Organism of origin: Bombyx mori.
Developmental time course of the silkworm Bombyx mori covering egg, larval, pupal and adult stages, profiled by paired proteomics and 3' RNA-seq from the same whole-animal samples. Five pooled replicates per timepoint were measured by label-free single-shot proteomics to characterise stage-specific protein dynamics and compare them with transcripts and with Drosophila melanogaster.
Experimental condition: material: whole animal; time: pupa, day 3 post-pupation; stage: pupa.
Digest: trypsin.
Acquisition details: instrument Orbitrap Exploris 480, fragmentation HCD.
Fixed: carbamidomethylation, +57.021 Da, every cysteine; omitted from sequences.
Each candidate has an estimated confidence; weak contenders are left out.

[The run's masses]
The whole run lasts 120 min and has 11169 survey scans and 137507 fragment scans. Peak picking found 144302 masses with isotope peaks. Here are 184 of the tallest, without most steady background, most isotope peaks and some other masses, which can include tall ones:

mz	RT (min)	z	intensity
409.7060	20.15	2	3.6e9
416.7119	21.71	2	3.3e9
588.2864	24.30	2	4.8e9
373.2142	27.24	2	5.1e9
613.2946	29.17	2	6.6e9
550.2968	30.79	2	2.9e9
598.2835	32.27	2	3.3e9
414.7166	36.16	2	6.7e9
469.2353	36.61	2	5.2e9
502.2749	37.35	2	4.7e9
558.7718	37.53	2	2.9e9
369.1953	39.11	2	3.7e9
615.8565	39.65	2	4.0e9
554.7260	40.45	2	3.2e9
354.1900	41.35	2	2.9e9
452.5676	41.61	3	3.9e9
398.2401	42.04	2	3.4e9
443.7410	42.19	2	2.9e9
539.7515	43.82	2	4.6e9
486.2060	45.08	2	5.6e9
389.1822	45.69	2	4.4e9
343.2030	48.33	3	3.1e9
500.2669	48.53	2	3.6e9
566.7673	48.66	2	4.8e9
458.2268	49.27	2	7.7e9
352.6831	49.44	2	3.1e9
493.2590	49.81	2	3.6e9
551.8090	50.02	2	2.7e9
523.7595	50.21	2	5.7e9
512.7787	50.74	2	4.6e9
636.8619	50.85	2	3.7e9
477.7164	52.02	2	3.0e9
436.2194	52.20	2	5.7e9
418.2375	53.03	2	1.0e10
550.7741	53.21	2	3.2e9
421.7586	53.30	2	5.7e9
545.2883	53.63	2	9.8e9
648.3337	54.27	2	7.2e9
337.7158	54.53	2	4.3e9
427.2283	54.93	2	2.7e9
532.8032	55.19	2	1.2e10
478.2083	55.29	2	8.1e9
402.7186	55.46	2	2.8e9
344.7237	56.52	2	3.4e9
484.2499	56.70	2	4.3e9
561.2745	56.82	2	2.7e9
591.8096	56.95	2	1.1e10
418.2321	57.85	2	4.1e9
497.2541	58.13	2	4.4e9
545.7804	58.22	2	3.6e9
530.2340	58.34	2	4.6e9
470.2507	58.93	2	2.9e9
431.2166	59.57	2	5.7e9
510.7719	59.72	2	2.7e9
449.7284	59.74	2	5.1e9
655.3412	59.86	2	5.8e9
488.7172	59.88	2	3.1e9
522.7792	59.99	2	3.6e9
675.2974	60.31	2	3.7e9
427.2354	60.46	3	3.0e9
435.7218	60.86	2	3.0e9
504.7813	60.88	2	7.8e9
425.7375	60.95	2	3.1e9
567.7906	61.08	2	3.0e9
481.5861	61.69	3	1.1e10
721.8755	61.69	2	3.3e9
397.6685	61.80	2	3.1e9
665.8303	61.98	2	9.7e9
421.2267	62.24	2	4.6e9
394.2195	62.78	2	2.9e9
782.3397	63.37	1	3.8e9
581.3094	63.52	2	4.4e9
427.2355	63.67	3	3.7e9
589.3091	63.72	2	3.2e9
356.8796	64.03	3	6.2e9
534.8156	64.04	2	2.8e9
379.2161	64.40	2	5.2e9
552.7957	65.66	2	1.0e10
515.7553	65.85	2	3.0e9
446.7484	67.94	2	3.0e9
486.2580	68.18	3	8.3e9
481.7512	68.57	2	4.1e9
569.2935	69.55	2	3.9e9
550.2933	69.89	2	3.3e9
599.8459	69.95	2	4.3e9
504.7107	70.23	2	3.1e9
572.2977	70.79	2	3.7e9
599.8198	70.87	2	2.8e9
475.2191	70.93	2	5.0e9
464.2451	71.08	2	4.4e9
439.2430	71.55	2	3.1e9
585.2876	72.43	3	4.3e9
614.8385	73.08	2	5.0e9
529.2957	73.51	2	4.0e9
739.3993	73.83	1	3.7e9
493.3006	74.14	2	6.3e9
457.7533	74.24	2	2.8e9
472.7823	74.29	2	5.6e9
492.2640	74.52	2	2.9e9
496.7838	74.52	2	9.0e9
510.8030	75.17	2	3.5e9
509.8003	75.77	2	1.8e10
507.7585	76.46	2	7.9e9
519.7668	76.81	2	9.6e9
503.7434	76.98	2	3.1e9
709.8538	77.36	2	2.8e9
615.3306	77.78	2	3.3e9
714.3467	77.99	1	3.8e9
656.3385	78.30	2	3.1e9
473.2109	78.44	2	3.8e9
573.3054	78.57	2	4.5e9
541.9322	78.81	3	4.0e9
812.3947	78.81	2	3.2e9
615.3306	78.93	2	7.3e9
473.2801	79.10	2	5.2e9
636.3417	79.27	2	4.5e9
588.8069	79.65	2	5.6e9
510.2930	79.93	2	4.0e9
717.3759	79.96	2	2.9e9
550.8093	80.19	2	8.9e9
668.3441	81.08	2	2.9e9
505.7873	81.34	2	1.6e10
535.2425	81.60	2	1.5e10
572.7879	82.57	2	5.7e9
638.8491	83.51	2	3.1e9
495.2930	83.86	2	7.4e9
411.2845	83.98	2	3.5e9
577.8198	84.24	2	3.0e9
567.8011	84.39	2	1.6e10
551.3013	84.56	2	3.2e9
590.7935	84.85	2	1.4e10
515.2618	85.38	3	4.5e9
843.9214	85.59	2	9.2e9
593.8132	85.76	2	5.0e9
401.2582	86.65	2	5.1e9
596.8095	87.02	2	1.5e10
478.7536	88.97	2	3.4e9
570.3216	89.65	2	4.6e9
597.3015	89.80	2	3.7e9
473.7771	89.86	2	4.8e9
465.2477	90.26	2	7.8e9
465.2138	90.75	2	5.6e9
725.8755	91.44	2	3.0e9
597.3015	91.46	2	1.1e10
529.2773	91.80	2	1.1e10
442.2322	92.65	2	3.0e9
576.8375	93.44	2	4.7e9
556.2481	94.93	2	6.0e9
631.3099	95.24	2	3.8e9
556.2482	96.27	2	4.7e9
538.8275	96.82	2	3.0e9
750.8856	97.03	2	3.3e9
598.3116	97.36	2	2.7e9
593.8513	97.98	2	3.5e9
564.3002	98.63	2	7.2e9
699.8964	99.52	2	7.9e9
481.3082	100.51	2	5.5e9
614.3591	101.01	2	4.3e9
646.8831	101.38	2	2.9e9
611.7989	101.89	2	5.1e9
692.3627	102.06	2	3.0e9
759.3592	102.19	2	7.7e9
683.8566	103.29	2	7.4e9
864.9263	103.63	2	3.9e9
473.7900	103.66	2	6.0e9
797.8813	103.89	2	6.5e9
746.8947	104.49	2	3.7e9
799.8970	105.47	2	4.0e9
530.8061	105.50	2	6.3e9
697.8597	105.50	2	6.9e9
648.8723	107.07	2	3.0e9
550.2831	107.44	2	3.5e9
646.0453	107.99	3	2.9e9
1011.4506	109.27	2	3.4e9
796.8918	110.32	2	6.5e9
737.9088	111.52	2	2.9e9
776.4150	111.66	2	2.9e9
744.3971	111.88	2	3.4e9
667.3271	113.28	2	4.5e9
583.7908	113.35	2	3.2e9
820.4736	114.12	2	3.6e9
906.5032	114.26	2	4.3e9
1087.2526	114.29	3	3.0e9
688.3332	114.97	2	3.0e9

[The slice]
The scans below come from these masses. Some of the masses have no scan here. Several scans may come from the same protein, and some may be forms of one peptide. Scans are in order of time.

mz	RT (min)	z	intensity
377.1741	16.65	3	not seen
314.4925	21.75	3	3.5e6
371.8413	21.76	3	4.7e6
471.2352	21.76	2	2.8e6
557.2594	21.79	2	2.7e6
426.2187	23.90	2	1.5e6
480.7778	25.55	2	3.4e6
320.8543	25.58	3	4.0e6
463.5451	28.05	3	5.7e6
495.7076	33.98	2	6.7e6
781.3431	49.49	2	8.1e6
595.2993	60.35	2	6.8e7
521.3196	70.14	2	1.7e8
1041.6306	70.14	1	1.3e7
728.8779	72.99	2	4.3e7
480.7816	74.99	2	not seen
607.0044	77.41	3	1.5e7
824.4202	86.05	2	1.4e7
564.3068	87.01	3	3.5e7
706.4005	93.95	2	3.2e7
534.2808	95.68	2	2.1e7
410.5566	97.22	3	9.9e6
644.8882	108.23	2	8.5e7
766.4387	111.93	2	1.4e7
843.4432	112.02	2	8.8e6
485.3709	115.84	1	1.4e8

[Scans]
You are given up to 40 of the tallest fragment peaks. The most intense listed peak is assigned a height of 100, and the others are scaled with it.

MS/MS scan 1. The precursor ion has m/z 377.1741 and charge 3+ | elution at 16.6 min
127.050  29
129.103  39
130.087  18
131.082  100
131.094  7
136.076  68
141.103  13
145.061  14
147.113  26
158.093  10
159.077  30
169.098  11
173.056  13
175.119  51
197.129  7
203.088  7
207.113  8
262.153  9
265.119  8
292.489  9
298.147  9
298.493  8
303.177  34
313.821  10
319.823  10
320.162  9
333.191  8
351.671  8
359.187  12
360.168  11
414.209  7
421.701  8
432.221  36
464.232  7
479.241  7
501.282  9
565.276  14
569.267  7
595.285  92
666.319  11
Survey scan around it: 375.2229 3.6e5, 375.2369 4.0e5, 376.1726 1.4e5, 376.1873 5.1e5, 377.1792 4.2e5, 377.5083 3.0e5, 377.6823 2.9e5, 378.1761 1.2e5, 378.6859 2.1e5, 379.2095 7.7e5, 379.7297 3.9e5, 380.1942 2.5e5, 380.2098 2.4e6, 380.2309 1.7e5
Interpreted peaks: 175.119 [y1 +R] | 464.232 [y4 +AM[Oxidation]A] | 565.276 [y5 +T] | 351.671 [y6++ +H] | 479.241 [y9++ +PAS] | 319.823 [y9+++] | 173.056 [b2 +GD] | 158.093 [y1-NH3] | 501.282 [y5-CH4SO] | 421.701 [y8-H2O++] | 145.061 [a2]
Best match: GDPASHTAM[Oxidation]AR, firm

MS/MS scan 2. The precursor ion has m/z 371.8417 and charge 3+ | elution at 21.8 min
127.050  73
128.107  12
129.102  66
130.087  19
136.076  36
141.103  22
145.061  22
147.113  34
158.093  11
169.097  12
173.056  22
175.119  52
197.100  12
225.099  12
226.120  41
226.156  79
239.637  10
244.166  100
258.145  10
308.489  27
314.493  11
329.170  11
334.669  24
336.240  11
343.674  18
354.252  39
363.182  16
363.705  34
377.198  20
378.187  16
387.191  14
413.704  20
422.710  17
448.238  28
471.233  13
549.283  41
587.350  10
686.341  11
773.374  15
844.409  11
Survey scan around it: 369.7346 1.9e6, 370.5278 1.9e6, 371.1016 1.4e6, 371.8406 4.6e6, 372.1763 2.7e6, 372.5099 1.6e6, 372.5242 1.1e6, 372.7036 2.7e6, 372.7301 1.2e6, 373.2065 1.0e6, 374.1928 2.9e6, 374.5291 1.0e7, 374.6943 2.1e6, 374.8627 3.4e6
Compared with scan 1, the neutral mass is about 16.00 Da lighter. The peaks in common include that scan's b2 and y1. Moved by the same mass, divided by the ion's charge: that scan's y4 to 448.238, y5 to 549.283, y6++ to 343.674, y9++ to 471.233, y9+++ to 314.493.
Interpreted peaks: 175.119 [y1 +R] | 377.198 [y3 +MA] | 448.238 [y4 +A] | 549.283 [y5 +T] | 686.341 [y6 +H] | 343.674 [y6++] | 773.374 [y7 +S] | 387.191 [y7++] | 844.409 [y8 +A] | 422.710 [y8++] | 471.233 [y9++ +P] | 314.493 [y9+++] | 173.056 [b2 +GD] | 158.093 [y1-NH3] | 334.669 [y6-H2O++] | 378.187 [y7-H2O++] | 413.704 [y8-H2O++] | 145.061 [a2]
Best match: GDPASHTAMAR, firm

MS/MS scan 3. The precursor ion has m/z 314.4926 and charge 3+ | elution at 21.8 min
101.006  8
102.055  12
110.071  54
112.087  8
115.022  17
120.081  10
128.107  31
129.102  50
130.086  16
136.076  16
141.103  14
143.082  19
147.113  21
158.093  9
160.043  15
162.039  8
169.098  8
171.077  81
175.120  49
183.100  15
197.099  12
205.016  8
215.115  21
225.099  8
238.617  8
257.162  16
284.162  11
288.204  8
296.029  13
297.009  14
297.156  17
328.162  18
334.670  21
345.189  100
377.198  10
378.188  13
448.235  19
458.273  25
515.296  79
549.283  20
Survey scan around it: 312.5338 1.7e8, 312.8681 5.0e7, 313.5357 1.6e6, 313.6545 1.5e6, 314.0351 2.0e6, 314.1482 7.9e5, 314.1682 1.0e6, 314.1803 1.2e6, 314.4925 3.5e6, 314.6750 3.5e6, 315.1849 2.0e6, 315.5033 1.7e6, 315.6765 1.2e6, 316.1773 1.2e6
Against scan 2, this peptide measures about 172.05 Da lighter. The two peak together, so the shorter may have broken off the longer in the ion source. The peaks in common include that scan's y1, y3, y4 and y5.
Interpreted peaks: 175.120 [y1 +R] | 377.198 [y3 +MA] | 448.235 [y4 +A] | 549.283 [y5 +T] | 169.098 [b2 +PA] | 197.099 [b4++ +SH] | 158.093 [y1-NH3] | 334.670 [y6-H2O++] | 378.188 [y7-H2O++] | 238.617 [b5-H2O++] | 141.103 [a2] | 110.071 [Imm-H] | 112.087 [Imm-R-NH3]
Best match: PASHTAMAR, firm

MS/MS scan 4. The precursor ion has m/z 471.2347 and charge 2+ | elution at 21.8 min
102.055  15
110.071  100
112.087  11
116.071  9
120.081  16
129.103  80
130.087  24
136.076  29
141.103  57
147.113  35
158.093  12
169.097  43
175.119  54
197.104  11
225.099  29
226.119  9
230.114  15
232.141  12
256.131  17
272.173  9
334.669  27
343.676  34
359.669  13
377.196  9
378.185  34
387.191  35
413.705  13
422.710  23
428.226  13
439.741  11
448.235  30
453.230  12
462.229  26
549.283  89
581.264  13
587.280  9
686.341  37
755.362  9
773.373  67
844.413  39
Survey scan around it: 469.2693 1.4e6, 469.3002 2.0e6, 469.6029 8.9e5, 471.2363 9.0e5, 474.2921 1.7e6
The same neutral mass as scan 3, in a different charge state and at about the same time. Shared peaks include scan 3's b2, y1, y3, y4 and y5.
Interpreted peaks: 175.119 [y1 +R] | 377.196 [y3 +MA] | 448.235 [y4 +A] | 549.283 [y5 +T] | 686.341 [y6 +H] | 343.676 [y6++] | 773.373 [y7 +S] | 387.191 [y7++] | 844.413 [y8 +A] | 422.710 [y8++] | 169.097 [b2 +PA] | 256.131 [b3 +S] | 158.093 [y1-NH3] | 334.669 [y6-H2O++] | 755.362 [y7-H2O] | 378.185 [y7-H2O++] | 413.705 [y8-H2O++] | 141.103 [a2] | 462.229 [parent-H2O++] | 197.104 [SH-CO internal] | 225.099 [SH internal] | 110.071 [Imm-H] | 112.087 [Imm-R-NH3]
Best match: PASHTAMAR, firm

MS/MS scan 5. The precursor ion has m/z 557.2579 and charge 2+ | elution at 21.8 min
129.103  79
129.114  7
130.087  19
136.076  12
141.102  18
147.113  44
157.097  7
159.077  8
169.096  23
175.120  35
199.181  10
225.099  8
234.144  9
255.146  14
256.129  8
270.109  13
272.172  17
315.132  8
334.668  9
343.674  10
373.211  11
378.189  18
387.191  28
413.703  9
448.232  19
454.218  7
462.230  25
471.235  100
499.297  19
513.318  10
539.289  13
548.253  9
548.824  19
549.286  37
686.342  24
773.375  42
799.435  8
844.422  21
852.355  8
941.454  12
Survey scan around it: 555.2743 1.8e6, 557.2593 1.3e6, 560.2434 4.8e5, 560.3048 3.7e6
The same neutral mass as scan 2, at another charge and at about the same time. The peaks in common include scan 2's y1, y4, y5, y6, y6++, y7, y7++ and y9++.
Interpreted peaks: 175.120 [y1 +R] | 448.232 [y4 +AMA] | 549.286 [y5 +T] | 686.342 [y6 +H] | 343.674 [y6++] | 773.375 [y7 +S] | 387.191 [y7++] | 471.235 [y9++ +PA] | 270.109 [b3 +GDP] | 334.668 [y6-H2O++] | 378.189 [y7-H2O++] | 413.703 [y8-H2O++] | 462.230 [y9-H2O++] | 548.253 [parent-H2O++] | 141.102 [PA-CO internal] | 159.077 [AS internal] | 169.096 [PA internal] | 225.099 [SH internal] | 256.129 [PAS internal] | 129.114 [Imm-R]
Best match: GDPASHTAMAR, firm

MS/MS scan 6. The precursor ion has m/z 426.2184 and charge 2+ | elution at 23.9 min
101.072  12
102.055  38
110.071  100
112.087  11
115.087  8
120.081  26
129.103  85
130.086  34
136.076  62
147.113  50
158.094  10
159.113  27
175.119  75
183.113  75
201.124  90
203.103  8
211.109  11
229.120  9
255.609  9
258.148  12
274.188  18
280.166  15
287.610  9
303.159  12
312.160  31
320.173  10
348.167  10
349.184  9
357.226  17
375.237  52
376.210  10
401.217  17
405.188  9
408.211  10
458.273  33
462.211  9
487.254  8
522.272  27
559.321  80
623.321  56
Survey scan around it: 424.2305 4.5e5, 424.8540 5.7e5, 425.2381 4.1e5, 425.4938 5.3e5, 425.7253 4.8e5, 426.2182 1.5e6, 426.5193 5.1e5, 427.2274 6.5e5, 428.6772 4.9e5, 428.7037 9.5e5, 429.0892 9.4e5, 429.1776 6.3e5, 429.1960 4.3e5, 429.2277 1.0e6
Interpreted peaks: 175.119 [y1 +R] | 274.188 [y2 +V] | 375.237 [y3 +T] | 522.272 [y4 +M[Oxidation]] | 623.321 [y5 +T] | 312.160 [y5++] | 229.120 [b2 +EV] | 158.094 [y1-NH3] | 357.226 [y3-H2O] | 458.273 [y4-CH4SO] | 559.321 [y5-CH4SO] | 280.166 [y5-CH4SO++] | 303.159 [y5-H2O++] | 211.109 [b2-H2O] | 102.055 [a1] | 201.124 [a2] | 112.087 [Imm-R-NH3]
Best match: EVTM[Oxidation]TVR, good

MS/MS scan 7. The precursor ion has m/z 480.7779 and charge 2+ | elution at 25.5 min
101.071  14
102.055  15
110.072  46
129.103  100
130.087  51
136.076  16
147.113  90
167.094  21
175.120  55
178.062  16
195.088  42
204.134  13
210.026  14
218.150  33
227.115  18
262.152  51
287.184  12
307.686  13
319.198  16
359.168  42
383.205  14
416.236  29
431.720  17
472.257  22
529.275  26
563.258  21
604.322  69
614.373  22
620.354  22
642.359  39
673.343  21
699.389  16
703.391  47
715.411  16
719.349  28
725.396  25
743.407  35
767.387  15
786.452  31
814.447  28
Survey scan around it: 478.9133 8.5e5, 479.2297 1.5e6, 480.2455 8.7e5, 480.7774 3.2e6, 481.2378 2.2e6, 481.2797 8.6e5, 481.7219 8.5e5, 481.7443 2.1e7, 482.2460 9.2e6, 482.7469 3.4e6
Interpreted peaks: 147.113 [y1 +K] | 218.150 [y2 +A] | 319.198 [y3 +T] | 472.257 [b4] | 529.275 [b5 +G] | 642.359 [b6 +I] | 743.407 [b7 +T] | 814.447 [b8 +A] | 129.103 [y1-H2O] | 130.087 [y1-NH3] | 725.396 [b7-H2O] | 715.411 [a7] | 786.452 [a8] | 359.168 [RSD internal]
Best match: LRSDGITAK, firm

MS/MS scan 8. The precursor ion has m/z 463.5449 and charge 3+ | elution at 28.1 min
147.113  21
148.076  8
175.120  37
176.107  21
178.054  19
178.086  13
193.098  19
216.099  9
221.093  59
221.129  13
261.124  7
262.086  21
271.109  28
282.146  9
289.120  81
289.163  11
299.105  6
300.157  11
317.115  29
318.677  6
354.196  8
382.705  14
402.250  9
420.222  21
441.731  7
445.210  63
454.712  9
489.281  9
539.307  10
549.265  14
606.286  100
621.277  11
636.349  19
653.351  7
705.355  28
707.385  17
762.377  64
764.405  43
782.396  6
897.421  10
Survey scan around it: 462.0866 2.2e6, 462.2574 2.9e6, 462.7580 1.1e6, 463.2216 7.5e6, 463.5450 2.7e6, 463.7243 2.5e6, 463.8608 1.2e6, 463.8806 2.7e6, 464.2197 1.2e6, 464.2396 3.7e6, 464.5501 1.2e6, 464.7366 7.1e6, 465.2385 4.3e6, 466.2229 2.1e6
Interpreted peaks: 175.120 [y1 +R] | 289.163 [y2 +N] | 402.250 [y3 +I] | 539.307 [y4 +H] | 653.351 [y5 +N] | 782.396 [y6 +E] | 897.421 [y7 +D] | 621.277 [y10++ +TNE] | 221.129 [a2]
Best match: FTNEDENHINR, good

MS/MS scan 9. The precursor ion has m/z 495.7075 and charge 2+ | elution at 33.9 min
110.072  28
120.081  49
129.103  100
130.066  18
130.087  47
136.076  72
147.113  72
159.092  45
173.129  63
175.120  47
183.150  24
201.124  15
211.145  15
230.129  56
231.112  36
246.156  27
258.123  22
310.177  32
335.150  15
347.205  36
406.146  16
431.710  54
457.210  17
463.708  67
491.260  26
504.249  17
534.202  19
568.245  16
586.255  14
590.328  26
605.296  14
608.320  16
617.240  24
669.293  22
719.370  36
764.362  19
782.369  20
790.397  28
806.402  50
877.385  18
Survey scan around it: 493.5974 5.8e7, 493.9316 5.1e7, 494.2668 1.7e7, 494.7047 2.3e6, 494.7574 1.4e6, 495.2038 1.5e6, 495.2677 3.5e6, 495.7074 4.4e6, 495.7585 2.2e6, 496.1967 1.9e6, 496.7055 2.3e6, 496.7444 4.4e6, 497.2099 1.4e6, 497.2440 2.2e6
Interpreted peaks: no ion series assigned
Best match: unidentified

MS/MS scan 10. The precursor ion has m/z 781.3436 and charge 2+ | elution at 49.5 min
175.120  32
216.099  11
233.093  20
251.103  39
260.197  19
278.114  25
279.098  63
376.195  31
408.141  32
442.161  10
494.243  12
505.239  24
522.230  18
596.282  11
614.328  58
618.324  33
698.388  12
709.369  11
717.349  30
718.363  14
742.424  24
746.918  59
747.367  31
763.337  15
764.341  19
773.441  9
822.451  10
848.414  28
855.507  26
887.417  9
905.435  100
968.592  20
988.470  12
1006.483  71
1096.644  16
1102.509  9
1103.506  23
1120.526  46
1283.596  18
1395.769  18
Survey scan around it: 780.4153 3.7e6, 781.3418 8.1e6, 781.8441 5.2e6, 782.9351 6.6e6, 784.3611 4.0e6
Interpreted peaks: 175.120 [y1 +R] | 376.195 [y3 +SN] | 505.239 [y4 +E] | 618.324 [y5 +L] | 747.367 [y6 +E] | 848.414 [y7 +T] | 905.435 [y8 +G] | 1006.483 [y9 +T] | 1120.526 [y10 +N] | 1283.596 [y11 +Y] | 279.098 [b2 +YD] | 442.161 [b3 +Y] | 887.417 [y8-H2O] | 988.470 [y9-H2O] | 1102.509 [y10-H2O] | 1103.506 [y10-NH3] | 251.103 [a2] | 216.099 [NT internal] | 278.114 [YN internal]
Best match: YDYNTGTELESNR, firm

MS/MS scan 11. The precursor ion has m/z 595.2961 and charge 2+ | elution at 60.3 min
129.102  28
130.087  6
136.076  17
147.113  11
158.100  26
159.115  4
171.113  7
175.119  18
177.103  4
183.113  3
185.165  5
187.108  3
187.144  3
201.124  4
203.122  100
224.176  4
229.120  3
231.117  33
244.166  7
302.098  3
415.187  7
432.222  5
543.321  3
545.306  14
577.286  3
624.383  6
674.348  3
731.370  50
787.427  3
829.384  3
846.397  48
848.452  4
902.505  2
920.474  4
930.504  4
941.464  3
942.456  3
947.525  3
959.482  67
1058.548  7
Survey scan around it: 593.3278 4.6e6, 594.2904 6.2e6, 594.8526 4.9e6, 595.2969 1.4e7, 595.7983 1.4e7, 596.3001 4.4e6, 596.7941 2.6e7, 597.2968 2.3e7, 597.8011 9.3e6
Interpreted peaks: 175.119 [y1 +R] | 432.222 [y3 +QE] | 545.306 [y4 +I] | 674.348 [y5 +E] | 731.370 [y6 +G] | 846.397 [y7 +D] | 959.482 [y8 +L] | 1058.548 [y9 +V] | 231.117 [b2 +MV] | 941.464 [y8-H2O] | 942.456 [y8-NH3] | 203.122 [a2] | 201.124 [LD-CO internal] | 229.120 [LD internal] | 302.098 [DGE internal]
Best match: MVLDGEIQER, firm

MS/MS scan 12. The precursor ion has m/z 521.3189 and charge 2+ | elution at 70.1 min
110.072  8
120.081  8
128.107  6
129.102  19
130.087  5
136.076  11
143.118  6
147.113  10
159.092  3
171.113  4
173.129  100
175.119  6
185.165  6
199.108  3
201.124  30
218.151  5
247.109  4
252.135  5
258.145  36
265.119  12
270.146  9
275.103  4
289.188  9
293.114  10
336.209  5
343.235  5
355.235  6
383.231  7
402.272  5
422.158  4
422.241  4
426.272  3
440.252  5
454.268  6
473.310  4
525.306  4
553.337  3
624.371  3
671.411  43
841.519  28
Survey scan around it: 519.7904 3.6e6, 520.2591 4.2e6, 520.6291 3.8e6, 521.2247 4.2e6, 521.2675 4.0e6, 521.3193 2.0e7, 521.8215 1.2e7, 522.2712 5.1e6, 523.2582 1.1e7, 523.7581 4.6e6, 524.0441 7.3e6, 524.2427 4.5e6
Interpreted peaks: 147.113 [y1 +K] | 218.151 [y2 +A] | 289.188 [y3 +A] | 402.272 [y4 +I] | 473.310 [y5 +A] | 671.411 [y7 +PT] | 336.209 [y7++] | 841.519 [y9 +GL] | 201.124 [b2 +TV] | 258.145 [b3 +G] | 129.102 [y1-H2O] | 130.087 [y1-NH3] | 173.129 [a2] | 143.118 [GL-CO internal] | 171.113 [GL internal] | 199.108 [PT internal] | 252.135 [PTA-H2O internal] | 270.146 [PTA internal] | 383.231 [LPTA internal] | 454.268 [PTAIA internal] | 525.306 [PTAIAA internal]
Best match: TVGLPTAIAAK, firm

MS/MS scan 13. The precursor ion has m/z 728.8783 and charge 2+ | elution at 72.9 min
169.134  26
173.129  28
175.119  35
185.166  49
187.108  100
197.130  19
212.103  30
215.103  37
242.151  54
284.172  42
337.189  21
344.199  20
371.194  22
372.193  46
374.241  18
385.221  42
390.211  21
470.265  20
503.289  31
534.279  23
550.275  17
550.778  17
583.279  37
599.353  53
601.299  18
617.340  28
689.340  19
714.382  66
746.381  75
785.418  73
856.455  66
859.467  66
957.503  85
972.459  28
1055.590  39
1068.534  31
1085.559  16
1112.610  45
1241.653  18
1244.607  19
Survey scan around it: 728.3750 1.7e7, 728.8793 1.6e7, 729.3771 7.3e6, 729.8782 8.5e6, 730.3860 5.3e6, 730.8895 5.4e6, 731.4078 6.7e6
Interpreted peaks: 175.119 [y1 +R] | 390.211 [y3 +SQ] | 617.340 [y5 +NI] | 746.381 [y6 +E] | 859.467 [y7 +I] | 1055.590 [y9 +PV] | 1112.610 [y10 +G] | 1241.653 [y11 +E] | 215.103 [b2 +DV] | 187.108 [a2] | 470.265 [IENI internal]
Best match: DVEGPVIENISQR isolated at M+1, firm

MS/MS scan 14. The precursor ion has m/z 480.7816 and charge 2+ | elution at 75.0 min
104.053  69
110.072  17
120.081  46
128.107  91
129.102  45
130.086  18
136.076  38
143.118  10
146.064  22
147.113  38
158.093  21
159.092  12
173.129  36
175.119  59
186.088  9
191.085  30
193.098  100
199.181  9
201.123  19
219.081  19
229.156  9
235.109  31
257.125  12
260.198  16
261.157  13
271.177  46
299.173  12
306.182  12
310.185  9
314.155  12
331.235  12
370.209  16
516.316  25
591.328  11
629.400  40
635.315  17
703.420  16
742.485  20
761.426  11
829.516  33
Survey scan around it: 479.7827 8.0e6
Interpreted peaks: 147.113 [y1 +K] | 260.198 [y2 +L] | 331.235 [y3 +A] | 516.316 [y5 +NA] | 629.400 [y6 +I] | 742.485 [y7 +I] | 829.516 [y8 +S] | 219.081 [b2 +MS] | 129.102 [y1-H2O] | 130.086 [y1-NH3] | 314.155 [b3-H2O] | 191.085 [a2] | 257.125 [NAA internal] | 299.173 [INA internal] | 370.209 [INAA internal] | 104.053 [Imm-M]
Best match: MSIINAALK, firm

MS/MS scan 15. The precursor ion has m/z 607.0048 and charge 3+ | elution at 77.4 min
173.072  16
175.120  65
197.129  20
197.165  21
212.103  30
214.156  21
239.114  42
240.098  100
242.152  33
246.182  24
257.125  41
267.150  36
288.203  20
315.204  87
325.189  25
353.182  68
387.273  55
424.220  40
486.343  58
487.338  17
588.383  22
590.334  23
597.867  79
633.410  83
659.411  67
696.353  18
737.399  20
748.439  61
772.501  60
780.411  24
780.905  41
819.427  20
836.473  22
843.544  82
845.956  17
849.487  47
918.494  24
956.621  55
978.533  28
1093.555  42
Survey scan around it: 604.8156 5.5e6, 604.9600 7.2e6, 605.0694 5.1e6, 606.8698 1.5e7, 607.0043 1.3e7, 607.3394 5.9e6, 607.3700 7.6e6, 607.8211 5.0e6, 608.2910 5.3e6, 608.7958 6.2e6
Interpreted peaks: 175.120 [y1 +R] | 288.203 [y2 +L] | 387.273 [y3 +V] | 486.343 [y4 +V] | 633.410 [y5 +F] | 748.439 [y6 +D] | 849.487 [y7 +T] | 978.533 [y8 +E] | 1093.555 [y9 +D] | 845.956 [y14++] | 780.411 [y13-H2O++] | 780.905 [y13-NH3++]
Best match: KLQLDKDETDFVVLR, firm

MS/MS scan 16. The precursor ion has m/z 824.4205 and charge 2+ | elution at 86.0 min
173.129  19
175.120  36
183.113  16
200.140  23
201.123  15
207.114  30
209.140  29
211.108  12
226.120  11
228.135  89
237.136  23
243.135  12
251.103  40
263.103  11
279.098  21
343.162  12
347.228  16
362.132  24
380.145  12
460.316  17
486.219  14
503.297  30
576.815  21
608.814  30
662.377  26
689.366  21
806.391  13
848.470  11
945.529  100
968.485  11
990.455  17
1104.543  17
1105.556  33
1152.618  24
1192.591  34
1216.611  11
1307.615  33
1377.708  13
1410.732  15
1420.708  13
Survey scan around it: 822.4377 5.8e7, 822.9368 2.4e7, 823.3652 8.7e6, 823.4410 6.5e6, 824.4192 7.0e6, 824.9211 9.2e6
Interpreted peaks: 347.228 [y3 +SLK] | 460.316 [y4 +I] | 662.377 [y6 +SD] | 848.470 [y8 +SV] | 945.529 [y9 +P] | 1105.556 [y10 +C] | 1192.591 [y11 +S] | 1307.615 [y12 +D] | 1420.708 [y13 +L] | 228.135 [b2 +IN] | 211.108 [b2-NH3] | 200.140 [a2] | 173.129 [IS-CO internal] | 183.113 [IS-H2O internal] | 201.123 [IS internal] | 343.162 [NLD internal] | 486.219 [PSVSD internal]
Best match: INLDSCPSVSDISLK, firm

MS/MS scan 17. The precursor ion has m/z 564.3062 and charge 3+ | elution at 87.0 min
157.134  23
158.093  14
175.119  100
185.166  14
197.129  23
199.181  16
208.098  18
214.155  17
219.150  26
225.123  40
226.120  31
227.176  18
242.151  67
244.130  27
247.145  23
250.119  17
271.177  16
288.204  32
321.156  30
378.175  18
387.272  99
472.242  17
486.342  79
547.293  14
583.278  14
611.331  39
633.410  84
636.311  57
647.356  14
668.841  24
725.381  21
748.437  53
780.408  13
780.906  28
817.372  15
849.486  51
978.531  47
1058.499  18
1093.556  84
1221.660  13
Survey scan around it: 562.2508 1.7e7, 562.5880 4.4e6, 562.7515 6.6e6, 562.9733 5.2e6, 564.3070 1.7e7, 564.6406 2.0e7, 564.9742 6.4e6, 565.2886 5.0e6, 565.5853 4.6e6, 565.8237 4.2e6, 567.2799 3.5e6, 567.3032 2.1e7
Relative to scan 15, this peptide measures about 128.10 Da lighter. Shared peaks include that scan's y2, y3, y4, y5, y6, y7, y8 and y9.
Interpreted peaks: 175.119 [y1 +R] | 288.204 [y2 +L] | 387.272 [y3 +V] | 486.342 [y4 +V] | 633.410 [y5 +F] | 748.437 [y6 +D] | 849.486 [y7 +T] | 978.531 [y8 +E] | 1093.556 [y9 +D] | 1221.660 [y10 +K] | 611.331 [y10++] | 668.841 [y11++ +D] | 725.381 [y12++ +L] | 242.151 [b2 +LQ] | 472.242 [b8++] | 1058.499 [b9 +D] | 158.093 [y1-NH3] | 271.177 [y2-NH3] | 780.408 [y13-H2O++] | 780.906 [y13-NH3++] | 225.123 [b2-NH3] | 214.155 [a2] | 219.150 [FV-CO internal] | 244.130 [DK internal] | 247.145 [FV internal]
Best match: LQLDKDETDFVVLR, firm

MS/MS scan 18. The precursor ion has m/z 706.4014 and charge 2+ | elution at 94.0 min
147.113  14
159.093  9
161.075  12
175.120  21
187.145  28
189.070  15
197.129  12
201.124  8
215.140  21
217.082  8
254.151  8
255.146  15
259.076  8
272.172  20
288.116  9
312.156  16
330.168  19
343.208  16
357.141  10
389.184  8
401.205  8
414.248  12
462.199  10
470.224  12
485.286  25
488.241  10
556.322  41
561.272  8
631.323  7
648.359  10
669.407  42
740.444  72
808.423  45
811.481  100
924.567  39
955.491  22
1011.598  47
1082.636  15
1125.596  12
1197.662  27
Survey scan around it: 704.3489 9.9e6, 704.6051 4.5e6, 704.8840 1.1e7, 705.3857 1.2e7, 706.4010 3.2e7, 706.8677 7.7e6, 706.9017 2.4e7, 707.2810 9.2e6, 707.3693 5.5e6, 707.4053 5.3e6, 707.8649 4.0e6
Interpreted peaks: 175.120 [y1 +R] | 272.172 [y2 +P] | 343.208 [y3 +A] | 414.248 [y4 +A] | 485.286 [y5 +A] | 556.322 [y6 +A] | 669.407 [y7 +L] | 740.444 [y8 +A] | 811.481 [y9 +A] | 924.567 [y10 +L] | 1011.598 [y11 +S] | 1082.636 [y12 +A] | 1197.662 [y13 +D] | 215.140 [b2 +LT] | 330.168 [b3 +D] | 401.205 [b4 +A] | 488.241 [b5 +S] | 255.146 [y2-NH3] | 197.129 [b2-H2O] | 312.156 [b3-H2O] | 470.224 [b5-H2O] | 187.145 [a2] | 201.124 [SL internal] | 217.082 [TD internal]
Best match: LTDASLAALAAAAPR, firm

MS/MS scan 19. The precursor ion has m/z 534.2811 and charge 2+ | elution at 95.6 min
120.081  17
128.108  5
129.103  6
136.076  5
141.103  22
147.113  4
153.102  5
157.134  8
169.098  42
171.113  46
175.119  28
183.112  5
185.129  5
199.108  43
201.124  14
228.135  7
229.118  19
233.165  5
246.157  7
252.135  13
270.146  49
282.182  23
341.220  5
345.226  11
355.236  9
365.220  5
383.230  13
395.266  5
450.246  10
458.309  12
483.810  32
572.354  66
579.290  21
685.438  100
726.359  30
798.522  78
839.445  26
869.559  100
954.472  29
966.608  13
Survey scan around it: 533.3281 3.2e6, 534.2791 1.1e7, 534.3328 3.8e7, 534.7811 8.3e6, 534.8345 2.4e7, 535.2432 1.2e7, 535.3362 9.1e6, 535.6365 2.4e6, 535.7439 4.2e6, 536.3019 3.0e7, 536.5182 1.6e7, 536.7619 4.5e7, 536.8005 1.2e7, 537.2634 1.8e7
Interpreted peaks: 175.119 [y1 +R] | 450.246 [y3 +FQ] | 579.290 [y4 +E] | 726.359 [y5 +F] | 839.445 [y6 +L] | 954.472 [y7 +D] | 229.118 [b2 +ID] | 201.124 [a2] | 120.081 [Imm-F]
Best match: IDLFEFQR, firm
Likely interfering peptide: TPALLNLVAR (2+, m/z 534.33): 199.108 [b2] | 246.157 [y2] | 270.146 [b3] | 345.226 [y3] | 383.230 [b4] | 458.309 [y4] | 572.354 [y5] | 685.438 [y6] | 798.522 [y7] | 869.559 [y8] | 966.608 [y9]

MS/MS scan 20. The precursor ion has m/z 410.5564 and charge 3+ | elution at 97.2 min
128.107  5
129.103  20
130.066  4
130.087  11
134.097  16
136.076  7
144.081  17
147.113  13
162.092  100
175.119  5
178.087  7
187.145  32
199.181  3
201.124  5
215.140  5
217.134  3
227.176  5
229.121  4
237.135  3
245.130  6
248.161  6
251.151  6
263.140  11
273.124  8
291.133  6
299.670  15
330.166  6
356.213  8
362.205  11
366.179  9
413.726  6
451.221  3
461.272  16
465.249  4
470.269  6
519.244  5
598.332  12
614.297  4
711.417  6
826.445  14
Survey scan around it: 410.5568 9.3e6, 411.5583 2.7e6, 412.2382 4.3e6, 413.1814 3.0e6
Interpreted peaks: no ion series assigned
Best match: unknown

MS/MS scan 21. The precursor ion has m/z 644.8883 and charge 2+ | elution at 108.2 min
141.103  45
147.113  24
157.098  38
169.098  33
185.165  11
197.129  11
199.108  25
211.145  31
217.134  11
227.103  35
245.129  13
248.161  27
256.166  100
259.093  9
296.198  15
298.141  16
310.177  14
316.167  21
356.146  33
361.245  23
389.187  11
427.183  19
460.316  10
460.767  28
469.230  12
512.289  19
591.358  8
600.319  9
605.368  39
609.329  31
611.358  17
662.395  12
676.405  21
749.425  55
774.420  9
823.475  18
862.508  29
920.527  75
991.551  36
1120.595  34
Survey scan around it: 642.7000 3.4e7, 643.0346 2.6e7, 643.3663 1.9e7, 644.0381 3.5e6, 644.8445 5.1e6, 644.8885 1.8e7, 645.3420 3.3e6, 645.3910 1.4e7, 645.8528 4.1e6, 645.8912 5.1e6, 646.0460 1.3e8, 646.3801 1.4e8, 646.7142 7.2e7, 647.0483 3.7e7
Interpreted peaks: 147.113 [y1 +K] | 310.177 [y2 +Y] | 605.368 [y5 +PVV] | 676.405 [y6 +A] | 823.475 [y7 +F] | 920.527 [y8 +P] | 460.767 [y8++] | 157.098 [b2 +GV] | 256.166 [b3 +V] | 296.198 [PVV internal] | 316.167 [PFA internal] | 512.289 [PFAPV internal] | 611.358 [PFAPVV internal]
Best match: GVVLPFAPVVYK, firm

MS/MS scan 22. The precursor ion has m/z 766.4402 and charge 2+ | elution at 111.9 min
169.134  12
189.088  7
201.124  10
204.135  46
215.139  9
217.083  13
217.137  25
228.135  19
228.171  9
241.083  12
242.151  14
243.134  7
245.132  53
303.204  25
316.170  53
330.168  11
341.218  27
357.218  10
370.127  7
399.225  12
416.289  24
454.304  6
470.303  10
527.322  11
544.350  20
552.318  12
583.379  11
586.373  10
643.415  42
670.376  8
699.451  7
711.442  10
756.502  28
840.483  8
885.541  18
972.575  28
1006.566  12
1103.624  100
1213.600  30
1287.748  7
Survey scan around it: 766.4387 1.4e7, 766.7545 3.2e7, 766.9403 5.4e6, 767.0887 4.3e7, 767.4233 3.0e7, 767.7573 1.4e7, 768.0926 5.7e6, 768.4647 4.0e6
Interpreted peaks: 586.373 [y5] | 699.451 [y6 +I] | 1006.566 [y9 +GSY] | 1103.624 [y10 +P] | 552.318 [y10++] | 1287.748 [y12 +AL] | 245.132 [b2 +LM] | 316.170 [b3 +A] | 217.137 [a2]
Best match: LMALPGSYIGQILR, good

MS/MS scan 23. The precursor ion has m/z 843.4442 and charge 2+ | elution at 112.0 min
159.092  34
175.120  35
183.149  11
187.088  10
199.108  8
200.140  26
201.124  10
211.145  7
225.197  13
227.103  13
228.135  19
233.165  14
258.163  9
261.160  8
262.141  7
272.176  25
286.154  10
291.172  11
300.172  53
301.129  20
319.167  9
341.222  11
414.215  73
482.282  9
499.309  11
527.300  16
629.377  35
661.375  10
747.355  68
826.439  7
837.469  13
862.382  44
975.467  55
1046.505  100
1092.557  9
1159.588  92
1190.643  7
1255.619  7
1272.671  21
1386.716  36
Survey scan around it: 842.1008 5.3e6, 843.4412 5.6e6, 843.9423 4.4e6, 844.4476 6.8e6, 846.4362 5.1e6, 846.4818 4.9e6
Interpreted peaks: 175.120 [y1 +R] | 747.355 [y6] | 862.382 [y7 +D] | 975.467 [y8 +L] | 1046.505 [y9 +A] | 1159.588 [y10 +L] | 1272.671 [y11 +I] | 1386.716 [y12 +N] | 300.172 [b2 +LW] | 414.215 [b3 +N] | 527.300 [b4 +I] | 286.154 [y2-NH3] | 272.176 [a2] | 200.140 [NI-CO internal] | 228.135 [NI internal] | 301.129 [WN internal] | 341.222 [NIL internal] | 159.092 [Imm-W]
Best match: LWNILALDGSNWQR, firm

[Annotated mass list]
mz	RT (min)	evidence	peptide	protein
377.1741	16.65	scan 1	GDPASHTAM[Oxidation]AR	Saccharopine dehydrogenase (NAD(+), L-glutamate-forming) (A0A8R1WK16)
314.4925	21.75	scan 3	PASHTAMAR	Saccharopine dehydrogenase (NAD(+), L-glutamate-forming) (A0A8R1WK16)
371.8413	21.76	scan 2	GDPASHTAMAR	Saccharopine dehydrogenase (NAD(+), L-glutamate-forming) (A0A8R1WK16)
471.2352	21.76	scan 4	PASHTAMAR	Saccharopine dehydrogenase (NAD(+), L-glutamate-forming) (A0A8R1WK16)
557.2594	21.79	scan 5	GDPASHTAMAR	Saccharopine dehydrogenase (NAD(+), L-glutamate-forming) (A0A8R1WK16)
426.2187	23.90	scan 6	EVTM[Oxidation]TVR	Saccharopine dehydrogenase (NAD(+), L-glutamate-forming) (A0A8R1WK16)
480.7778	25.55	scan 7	LRSDGITAK	Saccharopine dehydrogenase (NAD(+), L-glutamate-forming) (A0A8R1WK16)
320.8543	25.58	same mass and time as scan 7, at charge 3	LRSDGITAK	Saccharopine dehydrogenase (NAD(+), L-glutamate-forming) (A0A8R1WK16)
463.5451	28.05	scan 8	FTNEDENHINR	F-box/LRR-repeat protein 2 (A0A8R2AL86)
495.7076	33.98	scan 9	unknown	-
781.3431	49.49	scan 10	YDYNTGTELESNR	Serine-threonine kinase receptor-associated protein (A0A8R2M1Z2)
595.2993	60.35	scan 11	MVLDGEIQER	Saccharopine dehydrogenase (NAD(+), L-glutamate-forming) (A0A8R1WK16)
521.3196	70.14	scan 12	TVGLPTAIAAK	Saccharopine dehydrogenase (NAD(+), L-glutamate-forming) (A0A8R1WK16)
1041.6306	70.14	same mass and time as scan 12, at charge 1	TVGLPTAIAAK	Saccharopine dehydrogenase (NAD(+), L-glutamate-forming) (A0A8R1WK16)
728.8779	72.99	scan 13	DVEGPVIENISQR isolated at M+1	F-box/LRR-repeat protein 2 (A0A8R2AL86)
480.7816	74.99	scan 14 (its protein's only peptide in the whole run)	MSIINAALK	Transmembrane protein 120 homolog (A0A8R2HTS9) (rests on one peptide)
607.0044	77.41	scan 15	KLQLDKDETDFVVLR	Saccharopine dehydrogenase (NAD(+), L-glutamate-forming) (A0A8R1WK16)
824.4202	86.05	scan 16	INLDSCPSVSDISLK	F-box/LRR-repeat protein 2 (A0A8R2AL86)
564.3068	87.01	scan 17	LQLDKDETDFVVLR	Saccharopine dehydrogenase (NAD(+), L-glutamate-forming) (A0A8R1WK16)
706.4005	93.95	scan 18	LTDASLAALAAAAPR	F-box/LRR-repeat protein 2 (A0A8R2AL86)
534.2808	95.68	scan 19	IDLFEFQR	F-box/LRR-repeat protein 2 (A0A8R2AL86)
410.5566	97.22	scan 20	unknown	-
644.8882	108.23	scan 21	GVVLPFAPVVYK	Saccharopine dehydrogenase (NAD(+), L-glutamate-forming) (A0A8R1WK16)
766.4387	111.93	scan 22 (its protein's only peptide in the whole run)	LMALPGSYIGQILR	Ociad protein isoform 1 (Q1HPZ1) (rests on one peptide)
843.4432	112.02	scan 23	LWNILALDGSNWQR	F-box/LRR-repeat protein 2 (A0A8R2AL86)
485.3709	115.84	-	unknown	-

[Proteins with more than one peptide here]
- Scans 1, 2, 3, 4, 5, 6, 7, 11, 12, 15, 17 and 21: 9 peptides of Saccharopine dehydrogenase (NAD(+), L-glutamate-forming) (A0A8R1WK16). These scans cover residues 830-844, 860-910 and 916-924 of its 931 residues.
- Scans 8, 13, 16, 18, 19 and 23: 6 peptides of F-box/LRR-repeat protein 2 (A0A8R2AL86). These scans cover residues 14-24, 52-86, 146-160 and 255-269 of its 431 residues.